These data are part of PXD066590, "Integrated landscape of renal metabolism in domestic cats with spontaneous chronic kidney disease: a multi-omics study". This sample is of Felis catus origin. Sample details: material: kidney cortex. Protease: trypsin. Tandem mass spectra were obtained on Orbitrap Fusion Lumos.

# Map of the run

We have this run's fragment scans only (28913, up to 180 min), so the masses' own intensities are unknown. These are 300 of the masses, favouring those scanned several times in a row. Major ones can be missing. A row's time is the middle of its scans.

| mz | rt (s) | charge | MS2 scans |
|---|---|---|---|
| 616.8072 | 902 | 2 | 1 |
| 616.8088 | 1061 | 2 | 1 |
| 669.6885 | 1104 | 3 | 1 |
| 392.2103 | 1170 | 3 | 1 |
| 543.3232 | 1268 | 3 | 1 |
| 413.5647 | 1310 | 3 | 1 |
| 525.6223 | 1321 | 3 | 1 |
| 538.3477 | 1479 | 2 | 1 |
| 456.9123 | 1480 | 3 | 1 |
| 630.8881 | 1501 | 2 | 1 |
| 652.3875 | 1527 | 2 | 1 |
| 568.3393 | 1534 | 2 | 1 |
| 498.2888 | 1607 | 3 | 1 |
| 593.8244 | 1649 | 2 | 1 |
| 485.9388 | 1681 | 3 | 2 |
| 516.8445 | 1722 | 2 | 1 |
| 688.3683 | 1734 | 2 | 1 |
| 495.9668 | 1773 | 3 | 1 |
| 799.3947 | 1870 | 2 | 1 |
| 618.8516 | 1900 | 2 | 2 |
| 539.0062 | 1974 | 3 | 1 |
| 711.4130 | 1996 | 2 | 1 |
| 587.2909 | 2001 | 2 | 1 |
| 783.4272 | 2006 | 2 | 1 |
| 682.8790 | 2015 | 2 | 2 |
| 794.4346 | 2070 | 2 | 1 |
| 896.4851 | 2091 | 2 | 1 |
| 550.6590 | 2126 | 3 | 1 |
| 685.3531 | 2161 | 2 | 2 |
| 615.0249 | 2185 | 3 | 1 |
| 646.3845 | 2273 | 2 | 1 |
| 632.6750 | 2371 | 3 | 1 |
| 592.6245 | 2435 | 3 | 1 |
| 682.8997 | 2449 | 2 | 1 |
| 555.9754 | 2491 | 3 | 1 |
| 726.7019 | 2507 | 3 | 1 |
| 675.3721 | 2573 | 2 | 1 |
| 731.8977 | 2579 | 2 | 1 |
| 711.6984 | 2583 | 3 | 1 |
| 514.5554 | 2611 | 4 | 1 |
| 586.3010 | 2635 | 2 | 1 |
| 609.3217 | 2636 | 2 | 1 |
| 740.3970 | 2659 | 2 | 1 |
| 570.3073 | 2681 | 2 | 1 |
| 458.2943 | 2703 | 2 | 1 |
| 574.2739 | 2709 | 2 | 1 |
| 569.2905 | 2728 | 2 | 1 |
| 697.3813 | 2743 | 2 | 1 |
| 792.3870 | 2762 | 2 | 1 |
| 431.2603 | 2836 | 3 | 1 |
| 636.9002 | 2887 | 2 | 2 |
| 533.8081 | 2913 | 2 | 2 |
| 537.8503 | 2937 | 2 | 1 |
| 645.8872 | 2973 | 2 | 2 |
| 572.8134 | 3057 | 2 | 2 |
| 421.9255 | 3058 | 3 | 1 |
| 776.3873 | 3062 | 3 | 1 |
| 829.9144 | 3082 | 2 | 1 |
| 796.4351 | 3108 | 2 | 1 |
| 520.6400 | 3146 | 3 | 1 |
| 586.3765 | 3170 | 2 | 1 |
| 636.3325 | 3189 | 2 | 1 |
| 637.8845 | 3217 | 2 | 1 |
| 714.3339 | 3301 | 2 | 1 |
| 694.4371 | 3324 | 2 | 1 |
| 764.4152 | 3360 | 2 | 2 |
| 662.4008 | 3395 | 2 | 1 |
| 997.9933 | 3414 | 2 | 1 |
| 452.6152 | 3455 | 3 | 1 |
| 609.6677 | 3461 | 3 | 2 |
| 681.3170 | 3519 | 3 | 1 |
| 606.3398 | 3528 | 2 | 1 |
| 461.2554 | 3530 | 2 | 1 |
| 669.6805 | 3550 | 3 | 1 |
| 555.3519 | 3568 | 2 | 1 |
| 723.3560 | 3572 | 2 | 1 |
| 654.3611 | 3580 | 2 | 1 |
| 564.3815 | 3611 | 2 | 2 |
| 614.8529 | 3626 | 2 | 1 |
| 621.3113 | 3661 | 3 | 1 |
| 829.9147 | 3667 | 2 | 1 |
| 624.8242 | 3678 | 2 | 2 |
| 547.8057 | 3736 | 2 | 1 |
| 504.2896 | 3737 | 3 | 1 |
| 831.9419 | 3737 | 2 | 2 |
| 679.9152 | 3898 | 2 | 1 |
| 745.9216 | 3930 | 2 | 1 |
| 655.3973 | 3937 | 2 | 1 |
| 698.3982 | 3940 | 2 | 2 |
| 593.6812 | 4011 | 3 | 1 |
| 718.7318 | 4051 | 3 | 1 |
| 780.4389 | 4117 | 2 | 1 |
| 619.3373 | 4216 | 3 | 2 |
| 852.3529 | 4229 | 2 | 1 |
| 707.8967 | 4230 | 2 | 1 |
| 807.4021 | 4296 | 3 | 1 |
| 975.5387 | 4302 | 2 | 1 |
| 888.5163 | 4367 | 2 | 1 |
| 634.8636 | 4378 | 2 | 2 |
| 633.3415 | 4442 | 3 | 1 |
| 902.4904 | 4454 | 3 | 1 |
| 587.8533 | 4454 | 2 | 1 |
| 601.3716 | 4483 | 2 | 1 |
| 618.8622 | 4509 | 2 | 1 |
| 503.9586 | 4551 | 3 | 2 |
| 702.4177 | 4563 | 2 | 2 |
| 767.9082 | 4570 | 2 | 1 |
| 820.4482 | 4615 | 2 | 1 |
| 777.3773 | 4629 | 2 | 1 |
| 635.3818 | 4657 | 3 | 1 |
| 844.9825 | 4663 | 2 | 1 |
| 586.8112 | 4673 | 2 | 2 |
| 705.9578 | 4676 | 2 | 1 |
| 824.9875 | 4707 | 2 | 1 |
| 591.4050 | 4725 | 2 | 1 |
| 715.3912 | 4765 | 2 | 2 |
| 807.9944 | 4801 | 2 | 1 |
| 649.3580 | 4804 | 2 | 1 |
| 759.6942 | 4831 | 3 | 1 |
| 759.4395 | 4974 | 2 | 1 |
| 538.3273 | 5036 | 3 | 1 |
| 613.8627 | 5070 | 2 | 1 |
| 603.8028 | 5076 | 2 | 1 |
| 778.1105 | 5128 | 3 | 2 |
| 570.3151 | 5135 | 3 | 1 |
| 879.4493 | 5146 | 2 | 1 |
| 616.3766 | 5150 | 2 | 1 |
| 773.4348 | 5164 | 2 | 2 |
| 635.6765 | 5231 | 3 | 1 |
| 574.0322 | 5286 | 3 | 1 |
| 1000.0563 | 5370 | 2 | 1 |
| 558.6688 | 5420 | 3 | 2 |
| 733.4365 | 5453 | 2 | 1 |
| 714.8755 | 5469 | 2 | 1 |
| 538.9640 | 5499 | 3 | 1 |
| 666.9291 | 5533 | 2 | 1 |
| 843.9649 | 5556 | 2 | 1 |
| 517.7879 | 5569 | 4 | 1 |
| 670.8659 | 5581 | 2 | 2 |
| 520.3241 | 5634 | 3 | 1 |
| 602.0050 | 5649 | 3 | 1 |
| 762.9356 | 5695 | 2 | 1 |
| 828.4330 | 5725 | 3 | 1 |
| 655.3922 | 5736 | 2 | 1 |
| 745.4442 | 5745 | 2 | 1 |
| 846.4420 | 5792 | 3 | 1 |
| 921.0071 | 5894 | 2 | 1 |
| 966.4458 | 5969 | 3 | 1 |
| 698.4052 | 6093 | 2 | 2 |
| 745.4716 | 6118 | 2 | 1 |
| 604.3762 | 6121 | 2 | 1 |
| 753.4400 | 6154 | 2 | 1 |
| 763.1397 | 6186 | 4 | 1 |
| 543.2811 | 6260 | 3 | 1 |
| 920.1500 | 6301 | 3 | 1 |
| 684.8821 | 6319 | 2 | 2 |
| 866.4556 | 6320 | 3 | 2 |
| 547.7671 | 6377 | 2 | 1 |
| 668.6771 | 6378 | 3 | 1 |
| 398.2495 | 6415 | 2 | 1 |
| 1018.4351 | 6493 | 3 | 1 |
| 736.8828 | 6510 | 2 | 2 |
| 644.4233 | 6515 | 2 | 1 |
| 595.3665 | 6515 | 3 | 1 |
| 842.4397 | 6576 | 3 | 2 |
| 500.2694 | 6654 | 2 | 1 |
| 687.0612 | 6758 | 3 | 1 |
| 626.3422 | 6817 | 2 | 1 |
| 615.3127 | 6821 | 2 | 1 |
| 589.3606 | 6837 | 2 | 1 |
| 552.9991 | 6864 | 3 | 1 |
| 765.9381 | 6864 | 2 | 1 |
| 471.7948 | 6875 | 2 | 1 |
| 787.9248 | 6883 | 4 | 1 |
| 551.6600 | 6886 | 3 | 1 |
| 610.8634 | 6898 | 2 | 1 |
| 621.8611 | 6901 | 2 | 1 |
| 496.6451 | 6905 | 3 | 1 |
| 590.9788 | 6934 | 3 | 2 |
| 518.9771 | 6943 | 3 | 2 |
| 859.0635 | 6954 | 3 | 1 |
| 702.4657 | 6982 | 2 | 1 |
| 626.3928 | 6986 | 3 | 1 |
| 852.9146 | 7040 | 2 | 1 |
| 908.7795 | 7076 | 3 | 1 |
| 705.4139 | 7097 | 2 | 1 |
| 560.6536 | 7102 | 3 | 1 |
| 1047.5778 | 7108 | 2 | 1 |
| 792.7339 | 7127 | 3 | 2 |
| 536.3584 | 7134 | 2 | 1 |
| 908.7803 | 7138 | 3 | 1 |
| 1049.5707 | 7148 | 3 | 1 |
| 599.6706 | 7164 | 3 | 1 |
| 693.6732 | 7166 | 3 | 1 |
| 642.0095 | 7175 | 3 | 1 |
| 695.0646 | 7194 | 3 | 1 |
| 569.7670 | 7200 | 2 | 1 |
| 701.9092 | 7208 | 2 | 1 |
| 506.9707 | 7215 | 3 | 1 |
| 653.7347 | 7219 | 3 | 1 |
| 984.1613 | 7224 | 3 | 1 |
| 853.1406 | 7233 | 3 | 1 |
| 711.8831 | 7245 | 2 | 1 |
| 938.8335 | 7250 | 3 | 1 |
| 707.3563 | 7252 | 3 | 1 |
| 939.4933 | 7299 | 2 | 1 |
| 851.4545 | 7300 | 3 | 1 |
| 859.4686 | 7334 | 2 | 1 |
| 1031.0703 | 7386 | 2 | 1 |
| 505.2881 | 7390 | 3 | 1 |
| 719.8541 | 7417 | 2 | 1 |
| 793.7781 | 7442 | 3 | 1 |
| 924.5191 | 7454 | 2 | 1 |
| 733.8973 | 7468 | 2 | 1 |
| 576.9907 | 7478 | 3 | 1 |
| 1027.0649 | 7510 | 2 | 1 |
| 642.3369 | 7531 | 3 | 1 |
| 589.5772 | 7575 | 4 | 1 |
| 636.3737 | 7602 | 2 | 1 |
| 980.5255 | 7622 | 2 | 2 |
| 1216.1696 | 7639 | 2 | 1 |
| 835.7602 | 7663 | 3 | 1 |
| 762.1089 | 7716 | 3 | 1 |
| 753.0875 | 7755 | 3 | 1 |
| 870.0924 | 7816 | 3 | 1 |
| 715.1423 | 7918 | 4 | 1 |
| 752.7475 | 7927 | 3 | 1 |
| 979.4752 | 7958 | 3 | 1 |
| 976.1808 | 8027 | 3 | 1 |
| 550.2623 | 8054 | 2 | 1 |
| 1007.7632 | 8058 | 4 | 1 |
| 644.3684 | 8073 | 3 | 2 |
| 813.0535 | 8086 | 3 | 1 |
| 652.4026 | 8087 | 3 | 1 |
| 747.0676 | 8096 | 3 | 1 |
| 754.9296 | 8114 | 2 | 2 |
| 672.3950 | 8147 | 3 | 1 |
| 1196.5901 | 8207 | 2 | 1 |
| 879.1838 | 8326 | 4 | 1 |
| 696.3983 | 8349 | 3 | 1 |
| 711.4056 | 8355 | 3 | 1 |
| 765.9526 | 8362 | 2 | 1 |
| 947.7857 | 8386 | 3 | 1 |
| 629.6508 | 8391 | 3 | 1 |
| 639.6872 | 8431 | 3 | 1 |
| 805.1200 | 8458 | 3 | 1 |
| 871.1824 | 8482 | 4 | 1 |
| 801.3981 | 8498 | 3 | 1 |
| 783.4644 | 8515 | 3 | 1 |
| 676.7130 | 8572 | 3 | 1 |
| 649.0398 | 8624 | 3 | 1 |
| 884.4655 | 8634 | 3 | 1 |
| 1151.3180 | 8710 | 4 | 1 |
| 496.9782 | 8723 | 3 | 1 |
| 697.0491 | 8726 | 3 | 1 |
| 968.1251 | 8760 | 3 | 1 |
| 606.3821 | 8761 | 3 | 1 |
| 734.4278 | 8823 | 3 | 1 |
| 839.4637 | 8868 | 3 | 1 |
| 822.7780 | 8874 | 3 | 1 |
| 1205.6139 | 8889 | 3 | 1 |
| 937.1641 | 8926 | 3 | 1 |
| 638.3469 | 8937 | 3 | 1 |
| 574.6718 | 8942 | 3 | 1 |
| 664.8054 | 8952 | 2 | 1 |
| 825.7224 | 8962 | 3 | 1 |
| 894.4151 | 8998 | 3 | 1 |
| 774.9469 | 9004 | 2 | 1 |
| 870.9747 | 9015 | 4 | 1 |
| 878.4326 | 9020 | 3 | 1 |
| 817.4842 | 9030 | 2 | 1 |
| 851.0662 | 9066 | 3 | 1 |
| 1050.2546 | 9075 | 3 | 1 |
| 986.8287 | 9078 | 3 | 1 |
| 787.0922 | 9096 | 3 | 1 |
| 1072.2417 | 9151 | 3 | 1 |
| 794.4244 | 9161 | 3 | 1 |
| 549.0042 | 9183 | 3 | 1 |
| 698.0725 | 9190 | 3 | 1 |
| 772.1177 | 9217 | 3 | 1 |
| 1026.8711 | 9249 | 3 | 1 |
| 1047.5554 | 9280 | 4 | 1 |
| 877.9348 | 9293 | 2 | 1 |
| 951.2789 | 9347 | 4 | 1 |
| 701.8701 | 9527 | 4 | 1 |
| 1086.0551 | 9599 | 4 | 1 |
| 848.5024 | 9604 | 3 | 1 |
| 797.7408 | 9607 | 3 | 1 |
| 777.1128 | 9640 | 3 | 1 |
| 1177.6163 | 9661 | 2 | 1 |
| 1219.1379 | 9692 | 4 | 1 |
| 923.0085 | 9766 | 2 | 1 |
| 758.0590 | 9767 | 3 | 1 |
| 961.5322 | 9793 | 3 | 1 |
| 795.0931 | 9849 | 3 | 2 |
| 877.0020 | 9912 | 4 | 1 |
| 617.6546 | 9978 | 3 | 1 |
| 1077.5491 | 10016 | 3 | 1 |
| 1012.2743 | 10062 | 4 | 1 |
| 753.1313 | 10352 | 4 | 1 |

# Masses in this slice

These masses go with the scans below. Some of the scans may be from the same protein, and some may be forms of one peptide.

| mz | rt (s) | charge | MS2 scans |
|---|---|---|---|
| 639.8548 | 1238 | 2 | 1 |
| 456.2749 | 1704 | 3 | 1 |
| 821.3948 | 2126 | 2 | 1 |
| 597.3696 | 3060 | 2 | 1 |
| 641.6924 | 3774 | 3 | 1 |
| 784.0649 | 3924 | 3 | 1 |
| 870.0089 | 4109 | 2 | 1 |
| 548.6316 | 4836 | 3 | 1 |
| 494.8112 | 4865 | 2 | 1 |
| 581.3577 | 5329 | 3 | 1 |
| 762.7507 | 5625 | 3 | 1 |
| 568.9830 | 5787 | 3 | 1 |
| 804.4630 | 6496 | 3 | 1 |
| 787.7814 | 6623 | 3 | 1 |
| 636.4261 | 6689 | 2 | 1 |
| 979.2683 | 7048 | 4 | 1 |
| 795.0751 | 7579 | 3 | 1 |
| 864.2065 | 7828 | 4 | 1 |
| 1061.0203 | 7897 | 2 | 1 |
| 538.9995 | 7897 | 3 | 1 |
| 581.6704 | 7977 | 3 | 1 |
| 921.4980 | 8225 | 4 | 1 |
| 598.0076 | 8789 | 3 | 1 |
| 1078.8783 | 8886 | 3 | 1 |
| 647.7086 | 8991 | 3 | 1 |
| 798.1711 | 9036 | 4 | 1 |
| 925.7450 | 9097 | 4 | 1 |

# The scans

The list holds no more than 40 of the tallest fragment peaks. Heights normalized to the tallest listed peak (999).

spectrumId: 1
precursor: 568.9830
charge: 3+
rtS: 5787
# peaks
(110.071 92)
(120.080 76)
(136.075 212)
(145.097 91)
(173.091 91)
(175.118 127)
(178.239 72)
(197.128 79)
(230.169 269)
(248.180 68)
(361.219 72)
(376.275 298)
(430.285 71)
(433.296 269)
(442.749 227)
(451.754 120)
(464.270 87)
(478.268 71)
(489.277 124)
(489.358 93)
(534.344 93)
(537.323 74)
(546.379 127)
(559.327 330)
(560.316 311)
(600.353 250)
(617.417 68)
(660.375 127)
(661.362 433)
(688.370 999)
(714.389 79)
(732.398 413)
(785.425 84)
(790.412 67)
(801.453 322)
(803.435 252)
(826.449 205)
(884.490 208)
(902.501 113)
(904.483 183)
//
Assignments: b4 688.370, y6 661.362, y7 732.398, b3 559.327, b5 801.453, y5 560.316, tag ion 230.169, y8 803.435, b6-18 884.490, y9 904.483, a4 660.375, y1 175.118, y4 489.277, b6 902.501, TA internal 173.091, TA-28 internal 145.097, y8-18 785.425, y7-18 714.389, y3 361.219, b2 430.285
Proposed sequence: (+229.16)-VTEELTAATAQVSR - 0.99
Likely interfering peptide: (+229.16)-QLEPEYTALGK(+229.16) (3+, m/z 569.66): y1 376.275, y2 433.296, y3 546.379, b3 600.353, y4 617.417, b5 826.449

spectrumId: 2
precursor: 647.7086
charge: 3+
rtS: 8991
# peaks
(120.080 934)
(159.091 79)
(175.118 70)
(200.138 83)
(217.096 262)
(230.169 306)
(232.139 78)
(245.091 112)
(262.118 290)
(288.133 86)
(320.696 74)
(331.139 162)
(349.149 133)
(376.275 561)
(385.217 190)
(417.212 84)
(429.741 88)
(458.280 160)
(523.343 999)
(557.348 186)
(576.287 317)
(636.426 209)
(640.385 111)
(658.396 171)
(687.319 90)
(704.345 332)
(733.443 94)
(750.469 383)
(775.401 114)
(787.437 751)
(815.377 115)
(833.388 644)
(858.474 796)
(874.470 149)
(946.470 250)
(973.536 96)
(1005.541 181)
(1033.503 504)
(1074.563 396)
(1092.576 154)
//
Assignments: y2 523.343, imm F 120.080, b6 858.474, b5 787.437, y1 376.275, b8-18 1074.563, y4 750.469, tag ion 230.169, y3 636.426, b3 557.348, b7 1005.541, b4 658.396, b2 458.280, b8 1092.576, b4-18 640.385, y4-17 733.443
Proposed sequence: (+229.16)-VEVTEAFSVNIFK(+229.16) - 0.99

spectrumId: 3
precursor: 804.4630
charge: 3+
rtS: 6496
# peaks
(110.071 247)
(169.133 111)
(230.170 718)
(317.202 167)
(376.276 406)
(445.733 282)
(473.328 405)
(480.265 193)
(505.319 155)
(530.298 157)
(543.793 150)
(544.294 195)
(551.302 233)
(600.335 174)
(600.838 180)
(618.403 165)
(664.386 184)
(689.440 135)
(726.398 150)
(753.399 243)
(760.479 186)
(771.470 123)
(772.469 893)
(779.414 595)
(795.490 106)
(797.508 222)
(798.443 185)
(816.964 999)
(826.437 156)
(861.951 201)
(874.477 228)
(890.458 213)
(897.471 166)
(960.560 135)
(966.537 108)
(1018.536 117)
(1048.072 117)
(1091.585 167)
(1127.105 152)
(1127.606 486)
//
Assignments: y11(2+) 816.964, tag ion 230.170, b5 779.414, y1 376.276, b10-17(2+) 753.399, b3 551.302, y12(2+) 874.477, b12(2+) 861.951, b2 480.265, y5 760.479, precursor-18(3+) 798.443, b4 664.386, b1 317.202, b13(2+) 897.471, y3 618.403, b11(2+) 826.437, y2 505.319, b9(2+) 726.398, y4 689.440, y7 960.560, y15(2+) 1048.072, b15(2+) 1018.536, y14(2+) 966.537
Proposed sequence: (+229.16)-SYALN(+0.98)GK(+229.16)EEAEAALEK(+229.16) - 0.90

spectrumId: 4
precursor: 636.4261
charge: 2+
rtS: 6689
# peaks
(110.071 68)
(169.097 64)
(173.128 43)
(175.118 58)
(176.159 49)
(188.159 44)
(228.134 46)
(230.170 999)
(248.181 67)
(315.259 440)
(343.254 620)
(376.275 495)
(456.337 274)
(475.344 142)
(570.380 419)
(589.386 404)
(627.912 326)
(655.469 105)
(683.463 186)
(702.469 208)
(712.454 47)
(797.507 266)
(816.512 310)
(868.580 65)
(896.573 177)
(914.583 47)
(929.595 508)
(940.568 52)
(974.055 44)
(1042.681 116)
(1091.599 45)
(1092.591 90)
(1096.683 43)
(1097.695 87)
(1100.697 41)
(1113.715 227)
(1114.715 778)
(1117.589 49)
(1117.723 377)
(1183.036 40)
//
Assignments: tag ion 230.170, b1 343.254, y6 929.595, y1 376.275, a1 315.259, b3 570.380, y3 589.386, precursor-17(2+) 627.912, y5 816.512, b2 456.337, b5 797.507, y4 702.469, b4 683.463, b6 896.573, y2 475.344, a4 655.469, a6 868.580, LN internal 228.134
Proposed sequence: (+229.16)-ILNINVK(+229.16) - 0.99

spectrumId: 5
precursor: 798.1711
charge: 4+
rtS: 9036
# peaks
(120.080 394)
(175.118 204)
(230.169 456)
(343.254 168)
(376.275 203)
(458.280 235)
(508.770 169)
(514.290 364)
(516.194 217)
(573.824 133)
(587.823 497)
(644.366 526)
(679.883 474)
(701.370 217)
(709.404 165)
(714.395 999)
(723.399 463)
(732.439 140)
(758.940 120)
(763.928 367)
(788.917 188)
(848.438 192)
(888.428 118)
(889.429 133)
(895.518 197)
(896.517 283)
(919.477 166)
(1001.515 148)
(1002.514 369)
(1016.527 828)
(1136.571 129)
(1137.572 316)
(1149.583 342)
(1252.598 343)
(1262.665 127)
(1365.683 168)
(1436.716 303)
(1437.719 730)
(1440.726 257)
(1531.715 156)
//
Assignments: b11-18(2+) 714.395, y8 1016.527, b9(2+) 644.366, b8(2+) 587.823, b10(2+) 679.883, b11(2+) 723.399, tag ion 230.169, imm F 120.080, b12-18(2+) 763.928, b7(2+) 514.290, PSDTD internal 516.194, y5 701.370, y1 175.118, y6 848.438, y8(2+) 508.770, b1 343.254, y7 919.477, y13 1531.715, y20-18(2+) 1136.571
Proposed sequence: (+229.16)-LRDADVQFLASVLPSDTDPAFFEHLR with an M+1 precursor - 0.90

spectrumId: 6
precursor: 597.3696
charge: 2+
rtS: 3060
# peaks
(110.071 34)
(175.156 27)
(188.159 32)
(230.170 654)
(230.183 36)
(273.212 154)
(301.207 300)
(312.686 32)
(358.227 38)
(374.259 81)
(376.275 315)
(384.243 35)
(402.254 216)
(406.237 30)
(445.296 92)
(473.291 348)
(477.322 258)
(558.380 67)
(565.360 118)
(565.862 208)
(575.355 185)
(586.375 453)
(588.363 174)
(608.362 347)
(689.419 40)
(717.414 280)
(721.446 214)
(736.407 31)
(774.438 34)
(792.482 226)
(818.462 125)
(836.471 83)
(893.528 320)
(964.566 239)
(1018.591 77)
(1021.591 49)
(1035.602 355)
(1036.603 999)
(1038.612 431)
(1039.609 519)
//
Assignments: tag ion 230.170, b4 586.375, b3 473.291, y3 608.362, y6 893.528, y1 376.275, b1 301.207, b5 717.414, y2 477.322, y5 792.482, b2 402.254, y4 721.446, precursor-18(2+) 588.363, a1 273.212, b6 818.462, a3 445.296, a2 374.259, a4 558.380, a5 689.419, b2-18 384.243
Proposed sequence: (+229.16)-ATALMTK(+229.16) - 0.99

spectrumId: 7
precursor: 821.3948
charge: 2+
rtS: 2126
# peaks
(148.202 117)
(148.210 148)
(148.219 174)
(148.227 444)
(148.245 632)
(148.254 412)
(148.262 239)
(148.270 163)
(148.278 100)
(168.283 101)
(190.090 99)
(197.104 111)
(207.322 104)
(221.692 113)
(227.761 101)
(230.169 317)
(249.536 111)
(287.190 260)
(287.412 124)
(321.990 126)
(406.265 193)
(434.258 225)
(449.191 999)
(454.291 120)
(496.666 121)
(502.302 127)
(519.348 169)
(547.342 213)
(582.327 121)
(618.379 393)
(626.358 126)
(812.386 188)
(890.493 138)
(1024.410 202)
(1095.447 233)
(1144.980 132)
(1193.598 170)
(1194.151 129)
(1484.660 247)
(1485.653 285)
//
Assignments: y4 449.191, b4 618.379, tag ion 230.169, b1 287.190, y11 1095.447, b2 434.258, b3 547.342, y10 1024.410, a2 406.265, precursor-18(2+) 812.386, b10 1193.598, a3 519.348, b7 890.493
Proposed sequence: (+229.16)-GFIASQGTSDGC(+57.02)GR - 0.90

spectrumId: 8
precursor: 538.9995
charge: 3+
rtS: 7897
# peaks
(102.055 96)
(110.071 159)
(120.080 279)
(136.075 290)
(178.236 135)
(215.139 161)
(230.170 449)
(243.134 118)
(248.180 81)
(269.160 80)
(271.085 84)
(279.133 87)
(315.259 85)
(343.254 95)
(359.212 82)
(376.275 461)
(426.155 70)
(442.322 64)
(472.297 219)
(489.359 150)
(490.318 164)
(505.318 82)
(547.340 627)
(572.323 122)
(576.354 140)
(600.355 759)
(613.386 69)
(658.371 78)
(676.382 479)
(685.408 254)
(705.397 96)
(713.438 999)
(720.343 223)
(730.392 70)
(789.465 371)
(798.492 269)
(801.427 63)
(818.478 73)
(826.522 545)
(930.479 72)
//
Assignments: b4 713.438, b3 600.355, y3 547.340, b5 826.522, y4 676.382, y1 376.275, tag ion 230.170, y5 789.465, b2 472.297, y2 490.318, LE-28 internal 215.139, LE internal 243.134, imm E 102.055, b1 343.254, a1 315.259, y4-18 658.371
Proposed sequence: (+229.16)-LEQLILEGNK(+229.16) - 0.99

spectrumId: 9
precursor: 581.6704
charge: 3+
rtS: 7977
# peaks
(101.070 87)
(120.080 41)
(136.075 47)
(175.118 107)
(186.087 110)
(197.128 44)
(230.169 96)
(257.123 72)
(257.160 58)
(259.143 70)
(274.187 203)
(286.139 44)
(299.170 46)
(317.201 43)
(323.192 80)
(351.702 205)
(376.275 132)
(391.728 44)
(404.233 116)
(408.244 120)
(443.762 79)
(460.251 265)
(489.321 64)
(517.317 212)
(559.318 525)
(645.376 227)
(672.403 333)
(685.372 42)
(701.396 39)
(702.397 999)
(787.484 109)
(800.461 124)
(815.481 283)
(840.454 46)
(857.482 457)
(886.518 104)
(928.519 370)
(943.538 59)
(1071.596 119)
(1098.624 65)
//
Assignments: b5 702.397, y5 559.318, y8 857.482, y9 928.519, y6 672.403, b6 815.481, y4 460.251, b4 645.376, b3 517.317, y2 274.187, y7 800.461, b9 1071.596, b2 404.233, QG internal 186.087, a6 787.484, y1 175.118, b7 886.518, tag ion 230.169, imm Q 101.070, AGQ internal 257.123, y11 1098.624, a3 489.321, b8 943.538, y2-17 257.160, LQG internal 299.170, y8-17 840.454, VGE internal 286.139, y7-18(2+) 391.728, b1 317.201, b5-17 685.372
Proposed sequence: (+229.16)-SSLQGLAGQIVGEVR - 0.99

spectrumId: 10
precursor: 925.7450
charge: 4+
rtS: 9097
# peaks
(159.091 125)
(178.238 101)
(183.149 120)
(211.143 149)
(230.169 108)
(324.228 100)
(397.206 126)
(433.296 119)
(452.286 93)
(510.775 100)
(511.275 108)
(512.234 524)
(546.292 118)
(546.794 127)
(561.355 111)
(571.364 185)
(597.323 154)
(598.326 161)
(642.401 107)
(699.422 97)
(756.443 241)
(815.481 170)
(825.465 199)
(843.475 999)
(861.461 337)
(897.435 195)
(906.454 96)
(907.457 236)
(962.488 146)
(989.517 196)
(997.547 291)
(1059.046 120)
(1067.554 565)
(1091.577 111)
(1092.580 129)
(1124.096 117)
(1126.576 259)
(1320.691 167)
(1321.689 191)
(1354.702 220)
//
Assignments: b7 843.475, y17(2+) 1067.554, PGLED internal 512.234, y6 861.461, b9 997.547, y8 1126.576, b6 756.443, b12 1354.702, b7-18 825.465, y7 989.517, y14-17(2+) 897.435, b3 571.364, a7 815.481, LP internal 211.143, y15(2+) 962.488, PGLE internal 397.206, LP-28 internal 183.149, y17-17(2+) 1059.046, y2 433.296, y18(2+) 1124.096, y3 561.355, tag ion 230.169, b4 642.401, LPL internal 324.228, b5 699.422, PLLQ internal 452.286
Proposed sequence: (+229.16)-VLEAGGSPGLEDVLPLLQQADELHQGNEQGK(+229.16) - 0.99

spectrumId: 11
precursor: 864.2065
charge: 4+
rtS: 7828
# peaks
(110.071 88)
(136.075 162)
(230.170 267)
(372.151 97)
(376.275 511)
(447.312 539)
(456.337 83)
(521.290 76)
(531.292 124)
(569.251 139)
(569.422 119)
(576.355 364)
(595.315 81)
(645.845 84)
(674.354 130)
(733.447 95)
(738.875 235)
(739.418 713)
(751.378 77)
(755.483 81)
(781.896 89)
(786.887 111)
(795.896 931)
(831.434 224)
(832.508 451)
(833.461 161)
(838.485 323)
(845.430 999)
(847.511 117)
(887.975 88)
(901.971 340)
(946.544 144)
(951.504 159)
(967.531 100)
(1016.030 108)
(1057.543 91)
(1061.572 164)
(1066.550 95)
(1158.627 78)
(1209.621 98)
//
Assignments: b15(2+) 845.430, b14(2+) 795.896, y4 739.418, y2 447.312, y1 376.275, y3 576.355, b16(2+) 901.971, y5 838.485, tag ion 230.170, b13(2+) 738.875, b9 1061.572, imm Y 136.075, b7 833.461, b17(2+) 951.504, b8 946.544, b12(2+) 674.354, b9(2+) 531.292, b14-18(2+) 786.887, b18(2+) 1016.030, y6 967.531, y8 1209.621, NQE internal 372.151, b19(2+) 1066.550, b19-18(2+) 1057.543, imm H 110.071, b11(2+) 645.845, b10(2+) 595.315
Proposed sequence: LERPVTHIDQTGENVLVETLNQEVYEAK(+229.16) - 0.99

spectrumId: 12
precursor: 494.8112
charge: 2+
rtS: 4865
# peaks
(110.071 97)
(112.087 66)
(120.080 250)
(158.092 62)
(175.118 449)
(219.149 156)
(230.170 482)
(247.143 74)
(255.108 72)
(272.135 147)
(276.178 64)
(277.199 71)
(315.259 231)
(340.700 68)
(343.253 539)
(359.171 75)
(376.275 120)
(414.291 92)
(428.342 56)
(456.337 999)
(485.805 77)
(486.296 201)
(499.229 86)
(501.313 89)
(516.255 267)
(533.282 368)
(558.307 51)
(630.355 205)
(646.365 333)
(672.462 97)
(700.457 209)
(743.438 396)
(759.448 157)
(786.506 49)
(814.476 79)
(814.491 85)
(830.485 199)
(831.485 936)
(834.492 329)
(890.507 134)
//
Assignments: none made
Proposed sequence: no confident match

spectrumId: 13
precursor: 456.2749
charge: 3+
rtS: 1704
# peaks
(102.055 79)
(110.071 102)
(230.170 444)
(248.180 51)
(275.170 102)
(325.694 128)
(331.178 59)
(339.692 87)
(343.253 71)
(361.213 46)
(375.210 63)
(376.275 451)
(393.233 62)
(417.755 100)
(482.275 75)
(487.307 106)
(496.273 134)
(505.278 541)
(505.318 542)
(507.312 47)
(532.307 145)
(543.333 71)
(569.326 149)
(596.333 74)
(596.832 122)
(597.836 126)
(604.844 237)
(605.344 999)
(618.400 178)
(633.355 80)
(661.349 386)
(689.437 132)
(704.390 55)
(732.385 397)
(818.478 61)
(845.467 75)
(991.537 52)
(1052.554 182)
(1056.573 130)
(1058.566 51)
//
Assignments: y2 505.318, y1 376.275, tag ion 230.170, b4-17 732.385, b3-17 661.349, y3 618.400, b2-17 532.307, b6(2+) 496.273, y4 689.437, y2-18 487.307, b2(2+) 275.170, b3(2+) 339.692, imm E 102.055, b5-17 845.467, b4(2+) 375.210, b1 393.233, y5 818.478, b3-17(2+) 331.178, b6 991.537
Proposed sequence: (+229.16)-YREALEK(+229.16) - 0.99

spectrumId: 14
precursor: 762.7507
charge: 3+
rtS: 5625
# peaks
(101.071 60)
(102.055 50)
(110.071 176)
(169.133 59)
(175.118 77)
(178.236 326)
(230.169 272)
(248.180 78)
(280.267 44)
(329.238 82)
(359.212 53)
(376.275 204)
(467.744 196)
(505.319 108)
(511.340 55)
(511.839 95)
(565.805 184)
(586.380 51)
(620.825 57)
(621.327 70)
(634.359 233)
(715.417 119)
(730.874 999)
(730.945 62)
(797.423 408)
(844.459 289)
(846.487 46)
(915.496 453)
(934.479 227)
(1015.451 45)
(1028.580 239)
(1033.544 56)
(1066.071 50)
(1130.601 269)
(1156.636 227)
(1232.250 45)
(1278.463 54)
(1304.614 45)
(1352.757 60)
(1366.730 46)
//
Assignments: b7 915.496, y4 797.423, b6 844.459, tag ion 230.169, y7 1130.601, b8 1028.580, y3 634.359, y5 934.479, b9 1156.636, y1 376.275, y5(2+) 467.744, y7(2+) 565.805, imm H 110.071, b5 715.417, y2 505.319, b1 329.238, y8-17(2+) 621.327, imm Q 101.071, b11 1352.757, y8-18(2+) 620.825, y6 1033.544, b4 586.380, imm E 102.055
Proposed sequence: (+229.16)-VLGSQ(+0.98)EALQPVHYEEK(+229.16) - 0.98

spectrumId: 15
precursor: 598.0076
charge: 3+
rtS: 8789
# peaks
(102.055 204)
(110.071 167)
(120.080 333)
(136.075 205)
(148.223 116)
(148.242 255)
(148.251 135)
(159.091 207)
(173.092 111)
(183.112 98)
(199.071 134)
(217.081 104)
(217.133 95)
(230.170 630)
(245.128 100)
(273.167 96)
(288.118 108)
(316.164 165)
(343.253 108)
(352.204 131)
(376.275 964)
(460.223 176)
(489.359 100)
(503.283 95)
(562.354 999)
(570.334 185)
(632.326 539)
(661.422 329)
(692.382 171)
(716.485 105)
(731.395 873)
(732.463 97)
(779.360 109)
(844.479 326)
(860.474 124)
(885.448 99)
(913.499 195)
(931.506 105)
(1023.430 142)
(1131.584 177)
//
Assignments: y2 562.354, y1 376.275, b4 731.395, tag ion 230.170, b3 632.326, y3 661.422, b5 844.479, imm W 159.091, imm E 102.055, b6-18 913.499, b8 1131.584, SE-18 internal 199.071, b1 343.253, SEA internal 288.118, b6 931.506, SE internal 217.081, y4 732.463, y2-17(2+) 273.167, b2 503.283
Proposed sequence: (+229.16)-IC(+57.02)EVISEAVWK(+229.16) - 0.99

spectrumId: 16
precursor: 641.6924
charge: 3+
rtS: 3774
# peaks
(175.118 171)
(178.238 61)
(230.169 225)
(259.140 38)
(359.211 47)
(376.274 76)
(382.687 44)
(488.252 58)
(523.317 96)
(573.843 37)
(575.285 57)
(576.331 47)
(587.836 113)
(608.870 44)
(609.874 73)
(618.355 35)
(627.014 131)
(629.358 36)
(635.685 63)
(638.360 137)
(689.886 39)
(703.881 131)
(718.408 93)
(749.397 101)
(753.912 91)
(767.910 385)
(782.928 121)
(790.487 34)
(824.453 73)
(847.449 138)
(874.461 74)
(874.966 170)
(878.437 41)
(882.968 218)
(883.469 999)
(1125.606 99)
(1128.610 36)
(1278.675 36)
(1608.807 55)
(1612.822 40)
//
Assignments: b9(2+) 767.910, tag ion 230.169, y1 175.118, b7(2+) 638.360, b8(2+) 703.881, y11(2+) 782.928, b6(2+) 587.836, y6 749.397, b5(2+) 523.317, y10(2+) 718.408, b10(2+) 824.453, precursor-18(3+) 635.685, b2 488.252, b3 575.285, b1 359.211, y7 878.437, y2-17 259.140, b7-18(2+) 629.358, y8(2+) 618.355
Proposed sequence: (+229.16)-EESIK(+229.16)ETMQITR - 0.99

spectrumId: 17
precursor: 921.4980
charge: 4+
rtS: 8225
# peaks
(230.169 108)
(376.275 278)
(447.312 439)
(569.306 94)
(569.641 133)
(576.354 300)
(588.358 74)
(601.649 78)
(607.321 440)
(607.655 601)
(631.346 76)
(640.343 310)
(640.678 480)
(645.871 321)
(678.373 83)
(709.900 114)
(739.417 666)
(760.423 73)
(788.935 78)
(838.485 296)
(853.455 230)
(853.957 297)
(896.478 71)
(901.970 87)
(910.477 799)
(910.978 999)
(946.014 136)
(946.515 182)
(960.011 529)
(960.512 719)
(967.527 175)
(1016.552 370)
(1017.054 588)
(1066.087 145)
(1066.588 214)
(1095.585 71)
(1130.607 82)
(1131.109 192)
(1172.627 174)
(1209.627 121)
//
Against scan 11, this peptide measures about 229.17 Da heavier. The peaks in common include that scan's y1, y2, y3, y4, y5, y6 and y8. Shifted by that mass, divided by the ion's charge: scan 11's b9(2+) to 645.871, b10(2+) to 709.900, b11(2+) to 760.423, b12(2+) to 788.935, b13(2+) to 853.455.
Assignments: b14(2+) M+1 910.978, b14(2+) 910.477, b15(2+) M+1 960.512, y4 739.417, b14(3+) M+1 607.655, b16(2+) M+1 1017.054, b15(2+) 960.011, b15(3+) M+1 640.678, b14(3+) 607.321, y2 447.312, b16(2+) 1016.552, b9(2+) 645.871, b15(3+) 640.343, y3 576.354, b13(2+) M+1 853.957, y5 838.485, y1 376.275, b13(2+) 853.455, b17(2+) M+1 1066.588, b18(2+) M+1 1131.109, y6 967.527, b19-17(2+) 1172.627, b17(2+) 1066.087, b13(3+) M+1 569.641, y8 1209.627, b10(2+) 709.900, tag ion 230.169, b13(3+) 569.306, b14-17(2+) 901.970, b18(2+) 1130.607, b12(2+) 788.935, b8(2+) 588.358, b11(2+) 760.423, y7 1095.585
Proposed sequence: (+229.16)-LERPVTHIDQTGENVLVETLNQEVYEAK(+229.16) - 0.99

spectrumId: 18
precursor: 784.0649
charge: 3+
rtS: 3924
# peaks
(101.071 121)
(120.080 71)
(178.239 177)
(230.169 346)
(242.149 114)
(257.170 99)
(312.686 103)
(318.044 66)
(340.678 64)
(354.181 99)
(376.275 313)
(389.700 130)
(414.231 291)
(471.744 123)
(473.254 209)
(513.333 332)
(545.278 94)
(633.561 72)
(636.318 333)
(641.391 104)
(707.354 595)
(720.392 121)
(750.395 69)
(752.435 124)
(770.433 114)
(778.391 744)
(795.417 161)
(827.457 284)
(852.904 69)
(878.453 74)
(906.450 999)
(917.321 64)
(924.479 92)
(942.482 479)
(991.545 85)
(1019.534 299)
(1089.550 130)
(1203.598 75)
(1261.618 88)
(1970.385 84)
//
Assignments: b6 906.450, b5 778.391, b4 707.354, y6 942.482, tag ion 230.169, b3 636.318, y2 513.333, y1 376.275, b7 1019.534, y5(2+) 414.231, y5 827.457, b2 473.254, y7 1089.550, y6(2+) 471.744, imm Q 101.071, QL internal 242.149, y4 770.433, y3 641.391, y3-17(2+) 312.686, y2(2+) 257.170, y7(2+) 545.278, y6-18 924.479, a7 991.545, y8 1203.598, a6 878.453, imm F 120.080, a5 750.395
Proposed sequence: (+229.16)-NEYAAQLQNFN(+0.98)GEQHK(+229.16) - 0.99

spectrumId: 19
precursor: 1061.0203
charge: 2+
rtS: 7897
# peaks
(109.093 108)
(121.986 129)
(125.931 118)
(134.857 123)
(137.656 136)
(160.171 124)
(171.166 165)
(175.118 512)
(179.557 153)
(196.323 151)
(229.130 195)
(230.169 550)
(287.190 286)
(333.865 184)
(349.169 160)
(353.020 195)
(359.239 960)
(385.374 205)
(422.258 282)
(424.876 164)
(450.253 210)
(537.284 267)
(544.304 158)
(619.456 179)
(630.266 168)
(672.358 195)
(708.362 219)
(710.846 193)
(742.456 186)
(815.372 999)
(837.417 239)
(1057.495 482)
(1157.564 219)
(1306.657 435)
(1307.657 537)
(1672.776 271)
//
Assignments: b5 815.372, y3 359.239, tag ion 230.169, y11 M+1 1307.657, y1 175.118, b7 1057.495, y11 1306.657, b1 287.190, a2 422.258, b3 537.284, y6 708.362, b2 450.253, y2-17 229.130
Proposed sequence: (+229.16)-GYSYDLEVEQAYDLAR - 0.99

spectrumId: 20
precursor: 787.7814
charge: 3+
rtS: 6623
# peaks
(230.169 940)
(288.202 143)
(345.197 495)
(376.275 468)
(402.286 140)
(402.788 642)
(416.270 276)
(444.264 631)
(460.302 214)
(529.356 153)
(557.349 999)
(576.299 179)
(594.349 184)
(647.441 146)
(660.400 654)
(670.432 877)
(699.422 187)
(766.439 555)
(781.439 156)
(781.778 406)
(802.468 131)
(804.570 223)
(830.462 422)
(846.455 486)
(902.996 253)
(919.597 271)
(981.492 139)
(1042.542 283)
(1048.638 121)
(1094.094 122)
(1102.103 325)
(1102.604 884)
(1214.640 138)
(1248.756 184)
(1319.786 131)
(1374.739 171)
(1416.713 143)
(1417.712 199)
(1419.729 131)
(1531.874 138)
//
Assignments: b3 557.349, tag ion 230.169, b4 670.432, y8(2+) 660.400, y3(2+) 402.788, b2 444.264, y10(2+) 766.439, b1 345.197, y11(2+) 846.455, y1 376.275, b5 830.462, precursor-18(3+) 781.778, b7 1042.542, a2 416.270, y4 919.597, y12(2+) 902.996, y3 804.570, y4(2+) 460.302, y7 1248.756, a3 529.356, y10 1531.874, a5 802.468, y8 1319.786, y5 1048.638
Proposed sequence: (+229.16)-DVLIC(+57.02)PDASLEDAK(+229.16)K(+229.16) - 0.99

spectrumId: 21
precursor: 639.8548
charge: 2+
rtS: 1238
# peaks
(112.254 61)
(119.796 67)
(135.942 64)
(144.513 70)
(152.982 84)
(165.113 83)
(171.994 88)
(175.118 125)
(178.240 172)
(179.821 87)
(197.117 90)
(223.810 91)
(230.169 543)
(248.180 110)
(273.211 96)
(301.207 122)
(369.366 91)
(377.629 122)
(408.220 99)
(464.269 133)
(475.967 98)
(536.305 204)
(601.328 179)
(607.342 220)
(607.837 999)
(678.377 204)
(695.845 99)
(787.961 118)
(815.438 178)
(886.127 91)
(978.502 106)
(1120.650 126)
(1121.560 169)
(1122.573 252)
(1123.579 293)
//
Assignments: tag ion 230.169, y3 607.342, y2 536.305, y4 678.377, b3 601.328, y5 815.438, b2 464.269, b1 301.207, y6 978.502, y5(2+) 408.220, a1 273.211
Proposed sequence: (+229.16)-AYHAAC(+57.02)K(+229.16) - 0.99

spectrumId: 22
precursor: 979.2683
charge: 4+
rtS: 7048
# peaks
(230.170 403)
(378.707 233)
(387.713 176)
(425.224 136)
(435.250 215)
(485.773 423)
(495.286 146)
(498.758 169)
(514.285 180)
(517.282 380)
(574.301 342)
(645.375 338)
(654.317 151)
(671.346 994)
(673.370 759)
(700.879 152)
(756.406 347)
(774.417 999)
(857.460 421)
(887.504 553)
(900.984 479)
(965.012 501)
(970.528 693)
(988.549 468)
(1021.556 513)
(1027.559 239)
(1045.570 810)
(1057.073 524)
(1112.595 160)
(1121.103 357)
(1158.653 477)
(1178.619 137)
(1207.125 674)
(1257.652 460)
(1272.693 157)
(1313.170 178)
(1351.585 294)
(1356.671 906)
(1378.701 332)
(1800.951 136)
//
Assignments: b6 774.417, y6 671.346, y13 1356.671, b9 1045.570, b5 673.370, y9 970.528, y21(2+) 1207.125, b7 887.504, y18(2+) 1057.073, y17(2+) 1021.556, y16(2+) 965.012, y15(2+) 900.984, b10 1158.653, b8 988.549, y22(2+) 1257.652, y9(2+) 485.773, tag ion 230.170, b3 517.282, y19(2+) 1121.103, b6-18 756.406, b4 574.301, a5 645.375, y24(2+) 1378.701, b9-18 1027.559, y23-17(2+) 1313.170, y19-17(2+) 1112.595, b11 1272.693, y6-17 654.317, y20(2+) 1178.619, y15 1800.951
Proposed sequence: (+229.16)-ATDGVTLTGINQTGDQALQSK(+229.16)PSSDLSVPSNPTR - 0.99

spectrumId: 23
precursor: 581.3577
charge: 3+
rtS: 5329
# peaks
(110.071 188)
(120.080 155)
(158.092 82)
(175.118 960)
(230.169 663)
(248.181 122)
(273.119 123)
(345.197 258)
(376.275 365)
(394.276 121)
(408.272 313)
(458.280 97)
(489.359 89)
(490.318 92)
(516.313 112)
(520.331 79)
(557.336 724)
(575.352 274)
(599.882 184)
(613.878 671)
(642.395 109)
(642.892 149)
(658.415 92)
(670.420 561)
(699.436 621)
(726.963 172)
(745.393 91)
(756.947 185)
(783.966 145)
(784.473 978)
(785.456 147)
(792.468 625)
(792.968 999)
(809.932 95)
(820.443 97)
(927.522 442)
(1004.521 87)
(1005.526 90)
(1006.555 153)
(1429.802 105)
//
Assignments: b10(2+) 784.473, y1 175.118, b6(2+) 557.336, b7(2+) 613.878, tag ion 230.169, y10(2+) 699.436, b8(2+) 670.420, y8 927.522, b3(2+) 408.272, precursor-18(3+) 575.352, b1 345.197, b9(2+) 726.963, y9(2+) 642.892, y2-17 273.119, y4 516.313, b2 458.280, y1-17 158.092
Proposed sequence: (+229.16)-DIK(+229.16)PSNILLDR - 0.99

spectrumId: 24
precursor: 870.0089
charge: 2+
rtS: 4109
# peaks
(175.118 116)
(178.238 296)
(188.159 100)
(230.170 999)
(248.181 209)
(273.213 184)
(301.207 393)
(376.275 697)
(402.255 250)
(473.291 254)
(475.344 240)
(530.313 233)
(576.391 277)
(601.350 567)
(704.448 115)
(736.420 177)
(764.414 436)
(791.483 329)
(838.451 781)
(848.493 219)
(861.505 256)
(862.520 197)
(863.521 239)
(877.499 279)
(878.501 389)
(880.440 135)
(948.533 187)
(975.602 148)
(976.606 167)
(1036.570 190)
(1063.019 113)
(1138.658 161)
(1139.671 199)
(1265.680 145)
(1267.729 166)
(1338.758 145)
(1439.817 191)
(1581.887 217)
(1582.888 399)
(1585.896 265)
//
Assignments: tag ion 230.170, y1 376.275, b5 601.350, b6 764.414, b1 301.207, y5 791.483, b7 877.499, y3 576.391, b3 473.291, b2 402.255, y2 475.344, b4 530.313, y8 M+1 1139.671, y6 862.520, b8 948.533, a1 273.213, a6 736.420, y7 M+1 976.606, y8 1138.658, y7 975.602, y4 704.448
Proposed sequence: (+229.16)-ATAGAYIASQTVK(+229.16) - 0.99

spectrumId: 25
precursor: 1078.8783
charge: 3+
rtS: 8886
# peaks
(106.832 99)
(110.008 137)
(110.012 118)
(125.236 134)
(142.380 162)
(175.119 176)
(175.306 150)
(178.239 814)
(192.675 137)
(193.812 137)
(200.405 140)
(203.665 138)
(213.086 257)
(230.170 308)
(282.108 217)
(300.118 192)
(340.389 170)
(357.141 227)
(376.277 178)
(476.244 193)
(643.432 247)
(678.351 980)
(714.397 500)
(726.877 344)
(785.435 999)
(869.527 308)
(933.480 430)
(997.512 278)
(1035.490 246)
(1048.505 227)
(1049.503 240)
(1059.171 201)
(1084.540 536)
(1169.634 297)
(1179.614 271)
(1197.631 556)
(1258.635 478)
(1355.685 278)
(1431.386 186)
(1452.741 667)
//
Assignments: b5 785.435, y12(2+) 678.351, y13 1452.741, b9 1197.631, b8 1084.540, b4 714.397, y11 1258.635, y8 933.480, y13(2+) 726.877, tag ion 230.170, a9 1169.634, b7 997.512, y12 1355.685, b9-18 1179.614, PD internal 213.086, y9 M+1 1049.503, PDSG internal 357.141, y9 1048.505, PDS-18 internal 282.108, y4 476.244, PDS internal 300.118, y1 175.119
Proposed sequence: (+229.16)-ELQNAPDSIPDSGVEPPPLDTAWVEATR with an M+1 precursor - 0.90

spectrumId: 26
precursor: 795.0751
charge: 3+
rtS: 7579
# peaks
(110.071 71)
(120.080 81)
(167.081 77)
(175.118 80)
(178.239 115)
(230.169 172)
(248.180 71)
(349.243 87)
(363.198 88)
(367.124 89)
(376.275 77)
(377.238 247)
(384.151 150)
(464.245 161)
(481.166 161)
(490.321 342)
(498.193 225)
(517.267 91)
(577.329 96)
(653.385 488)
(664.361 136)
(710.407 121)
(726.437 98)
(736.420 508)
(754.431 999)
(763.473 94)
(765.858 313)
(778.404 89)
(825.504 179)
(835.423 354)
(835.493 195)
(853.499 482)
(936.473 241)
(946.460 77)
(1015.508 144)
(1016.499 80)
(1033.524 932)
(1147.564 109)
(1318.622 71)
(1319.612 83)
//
Assignments: b4 754.431, y10 1033.524, b4-18 736.420, b3 653.385, b5 853.499, y8 835.423, b2 490.321, y15(2+) 765.858, b1 377.238, y9 936.473, PN(+0.98)GNN internal 498.193, b5-18 835.493, a5 825.504, tag ion 230.169, y4 464.245, PN(+0.98)GN internal 384.151, y10-18 1015.508, y6 664.361, y11 1147.564, a4 726.437, y5 577.329, y10(2+) 517.267, y7 778.404, y3 363.198, a1 349.243, imm F 120.080, y1 175.118, y10-17 1016.499, y13 1318.622
Proposed sequence: (+229.16)-FLYTVPN(+0.98)GNNPTGNSLTTSR - 0.70 or (+229.16)-FLYTVPNGN(+0.98)NPTGNSLTTSR - 0.25

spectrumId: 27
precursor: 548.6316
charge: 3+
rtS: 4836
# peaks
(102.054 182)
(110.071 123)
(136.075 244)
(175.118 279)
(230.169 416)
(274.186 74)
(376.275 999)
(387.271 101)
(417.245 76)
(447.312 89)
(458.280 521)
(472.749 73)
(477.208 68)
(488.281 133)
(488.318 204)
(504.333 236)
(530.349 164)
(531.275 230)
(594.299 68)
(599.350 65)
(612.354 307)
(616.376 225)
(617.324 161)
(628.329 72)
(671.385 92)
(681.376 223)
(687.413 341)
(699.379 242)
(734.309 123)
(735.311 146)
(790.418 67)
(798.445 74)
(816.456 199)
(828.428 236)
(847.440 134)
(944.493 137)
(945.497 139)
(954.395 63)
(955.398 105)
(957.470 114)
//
Assignments: b2 458.280, tag ion 230.169, y6 687.413, b4 612.354, y1 175.118, b5 699.379, b6 828.428, y5 616.376, b5-18 681.376, y4 488.318, y7 816.456, imm E 102.054, y8 945.497, b7 957.470, y3 387.271, y7-18 798.445, y2 274.186, y5-17 599.350
Proposed sequence: (+229.16)-LDPGSEEAQTLVR - 0.99
Likely interfering peptide: (+229.16)-WDPAPGPVQQYR (3+, m/z 548.29): b2 531.275, y4 594.299, b3 628.329, y6 790.418, y7 847.440, y8 944.493

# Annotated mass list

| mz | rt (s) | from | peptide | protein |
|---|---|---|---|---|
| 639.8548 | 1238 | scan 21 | (+229.16)-AYHAAC(+57.02)K(+229.16) | PACSIN2 |
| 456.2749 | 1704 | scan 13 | (+229.16)-YREALEK(+229.16) | SOD2 |
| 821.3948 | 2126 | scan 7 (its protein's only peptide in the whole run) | (+229.16)-GFIASQGTSDGC(+57.02)GR | DEF6 (rests on one peptide) |
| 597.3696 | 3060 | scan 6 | (+229.16)-ATALMTK(+229.16) | Dehydrogenase/reductase SDR family member 4 (A0ABI7ZW35) |
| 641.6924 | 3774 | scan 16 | (+229.16)-EESIK(+229.16)ETMQITR | Dehydrogenase/reductase SDR family member 4 (A0ABI7ZW35) |
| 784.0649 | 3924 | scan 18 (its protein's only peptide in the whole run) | (+229.16)-NEYAAQLQNFN(+0.98)GEQHK(+229.16) | FNBP1L (rests on one peptide) |
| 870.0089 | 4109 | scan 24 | (+229.16)-ATAGAYIASQTVK(+229.16) | PSMB5 |
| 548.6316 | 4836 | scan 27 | (+229.16)-LDPGSEEAQTLVR | Elongation factor 1-gamma (A0ABI8ARM0) |
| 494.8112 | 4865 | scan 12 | no label | - |
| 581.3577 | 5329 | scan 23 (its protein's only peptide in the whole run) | (+229.16)-DIK(+229.16)PSNILLDR | MAP2K4 (rests on one peptide) |
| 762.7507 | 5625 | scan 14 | (+229.16)-VLGSQ(+0.98)EALQPVHYEEK(+229.16) | MAOB |
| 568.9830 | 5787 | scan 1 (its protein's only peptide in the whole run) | (+229.16)-VTEELTAATAQVSR | FKBP15 (rests on one peptide) |
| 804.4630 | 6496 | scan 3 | (+229.16)-SYALN(+0.98)GK(+229.16)EEAEAALEK(+229.16) | RMDN3 |
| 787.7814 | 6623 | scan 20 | (+229.16)-DVLIC(+57.02)PDASLEDAK(+229.16)K(+229.16) | PARK7 |
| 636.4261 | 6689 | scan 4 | (+229.16)-ILNINVK(+229.16) | Dehydrogenase/reductase SDR family member 4 (A0ABI7ZW35) |
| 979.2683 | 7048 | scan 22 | (+229.16)-ATDGVTLTGINQTGDQALQSK(+229.16)PSSDLSVPSNPTR | PACSIN2 |
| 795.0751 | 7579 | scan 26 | (+229.16)-FLYTVPN(+0.98)GNNPTGNSLTTSR (site uncertain) | AADAT |
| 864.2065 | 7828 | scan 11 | LERPVTHIDQTGENVLVETLNQEVYEAK(+229.16) | MAOB |
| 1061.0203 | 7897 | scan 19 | (+229.16)-GYSYDLEVEQAYDLAR | PSMB5 |
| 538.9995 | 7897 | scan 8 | (+229.16)-LEQLILEGNK(+229.16) | LRRK2 |
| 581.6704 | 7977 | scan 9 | (+229.16)-SSLQGLAGQIVGEVR | RMDN3 |
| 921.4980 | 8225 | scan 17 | (+229.16)-LERPVTHIDQTGENVLVETLNQEVYEAK(+229.16) | MAOB |
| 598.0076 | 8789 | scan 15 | (+229.16)-IC(+57.02)EVISEAVWK(+229.16) | TPP2 |
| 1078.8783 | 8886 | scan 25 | (+229.16)-ELQNAPDSIPDSGVEPPPLDTAWVEATR with an M+1 precursor | GPS1 |
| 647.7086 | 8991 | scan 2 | (+229.16)-VEVTEAFSVNIFK(+229.16) | LAMP1 |
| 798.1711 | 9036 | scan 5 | (+229.16)-LRDADVQFLASVLPSDTDPAFFEHLR with an M+1 precursor | NAPRT |
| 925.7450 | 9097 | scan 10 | (+229.16)-VLEAGGSPGLEDVLPLLQQADELHQGNEQGK(+229.16) | RMDN3 |

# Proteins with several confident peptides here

- Scans 3, 9 and 10: 3 peptides of Regulator of microtubule dynamics protein 3 (RMDN3, A0ABI7XJ25). These scans cover residues 113-127, 249-279 and 322-337 of its 493 residues.
- Scans 4, 6 and 16: 3 peptides of Dehydrogenase/reductase SDR family member 4 (LOC101098145, A0ABI7ZW35). These scans cover residues 138-151 and 231-242 of its 307 residues.
- Scans 11, 14 and 17: 2 peptides of Amine oxidase (MAOB, A0ABI7VS46). These scans cover residues 233-260 and 373-388 of its 522 residues.
- Scans 19 and 24: 2 peptides of Proteasome subunit beta (PSMB5, A0ABI7XV33). These scans cover residues 79-91 and 201-216 of its 263 residues.
- Scans 21 and 22: 2 peptides of Protein kinase C and casein kinase substrate in neurons 2 (PACSIN2, A0ABI7Y6R8). These scans cover residues 213-219 and 375-408 of its 541 residues.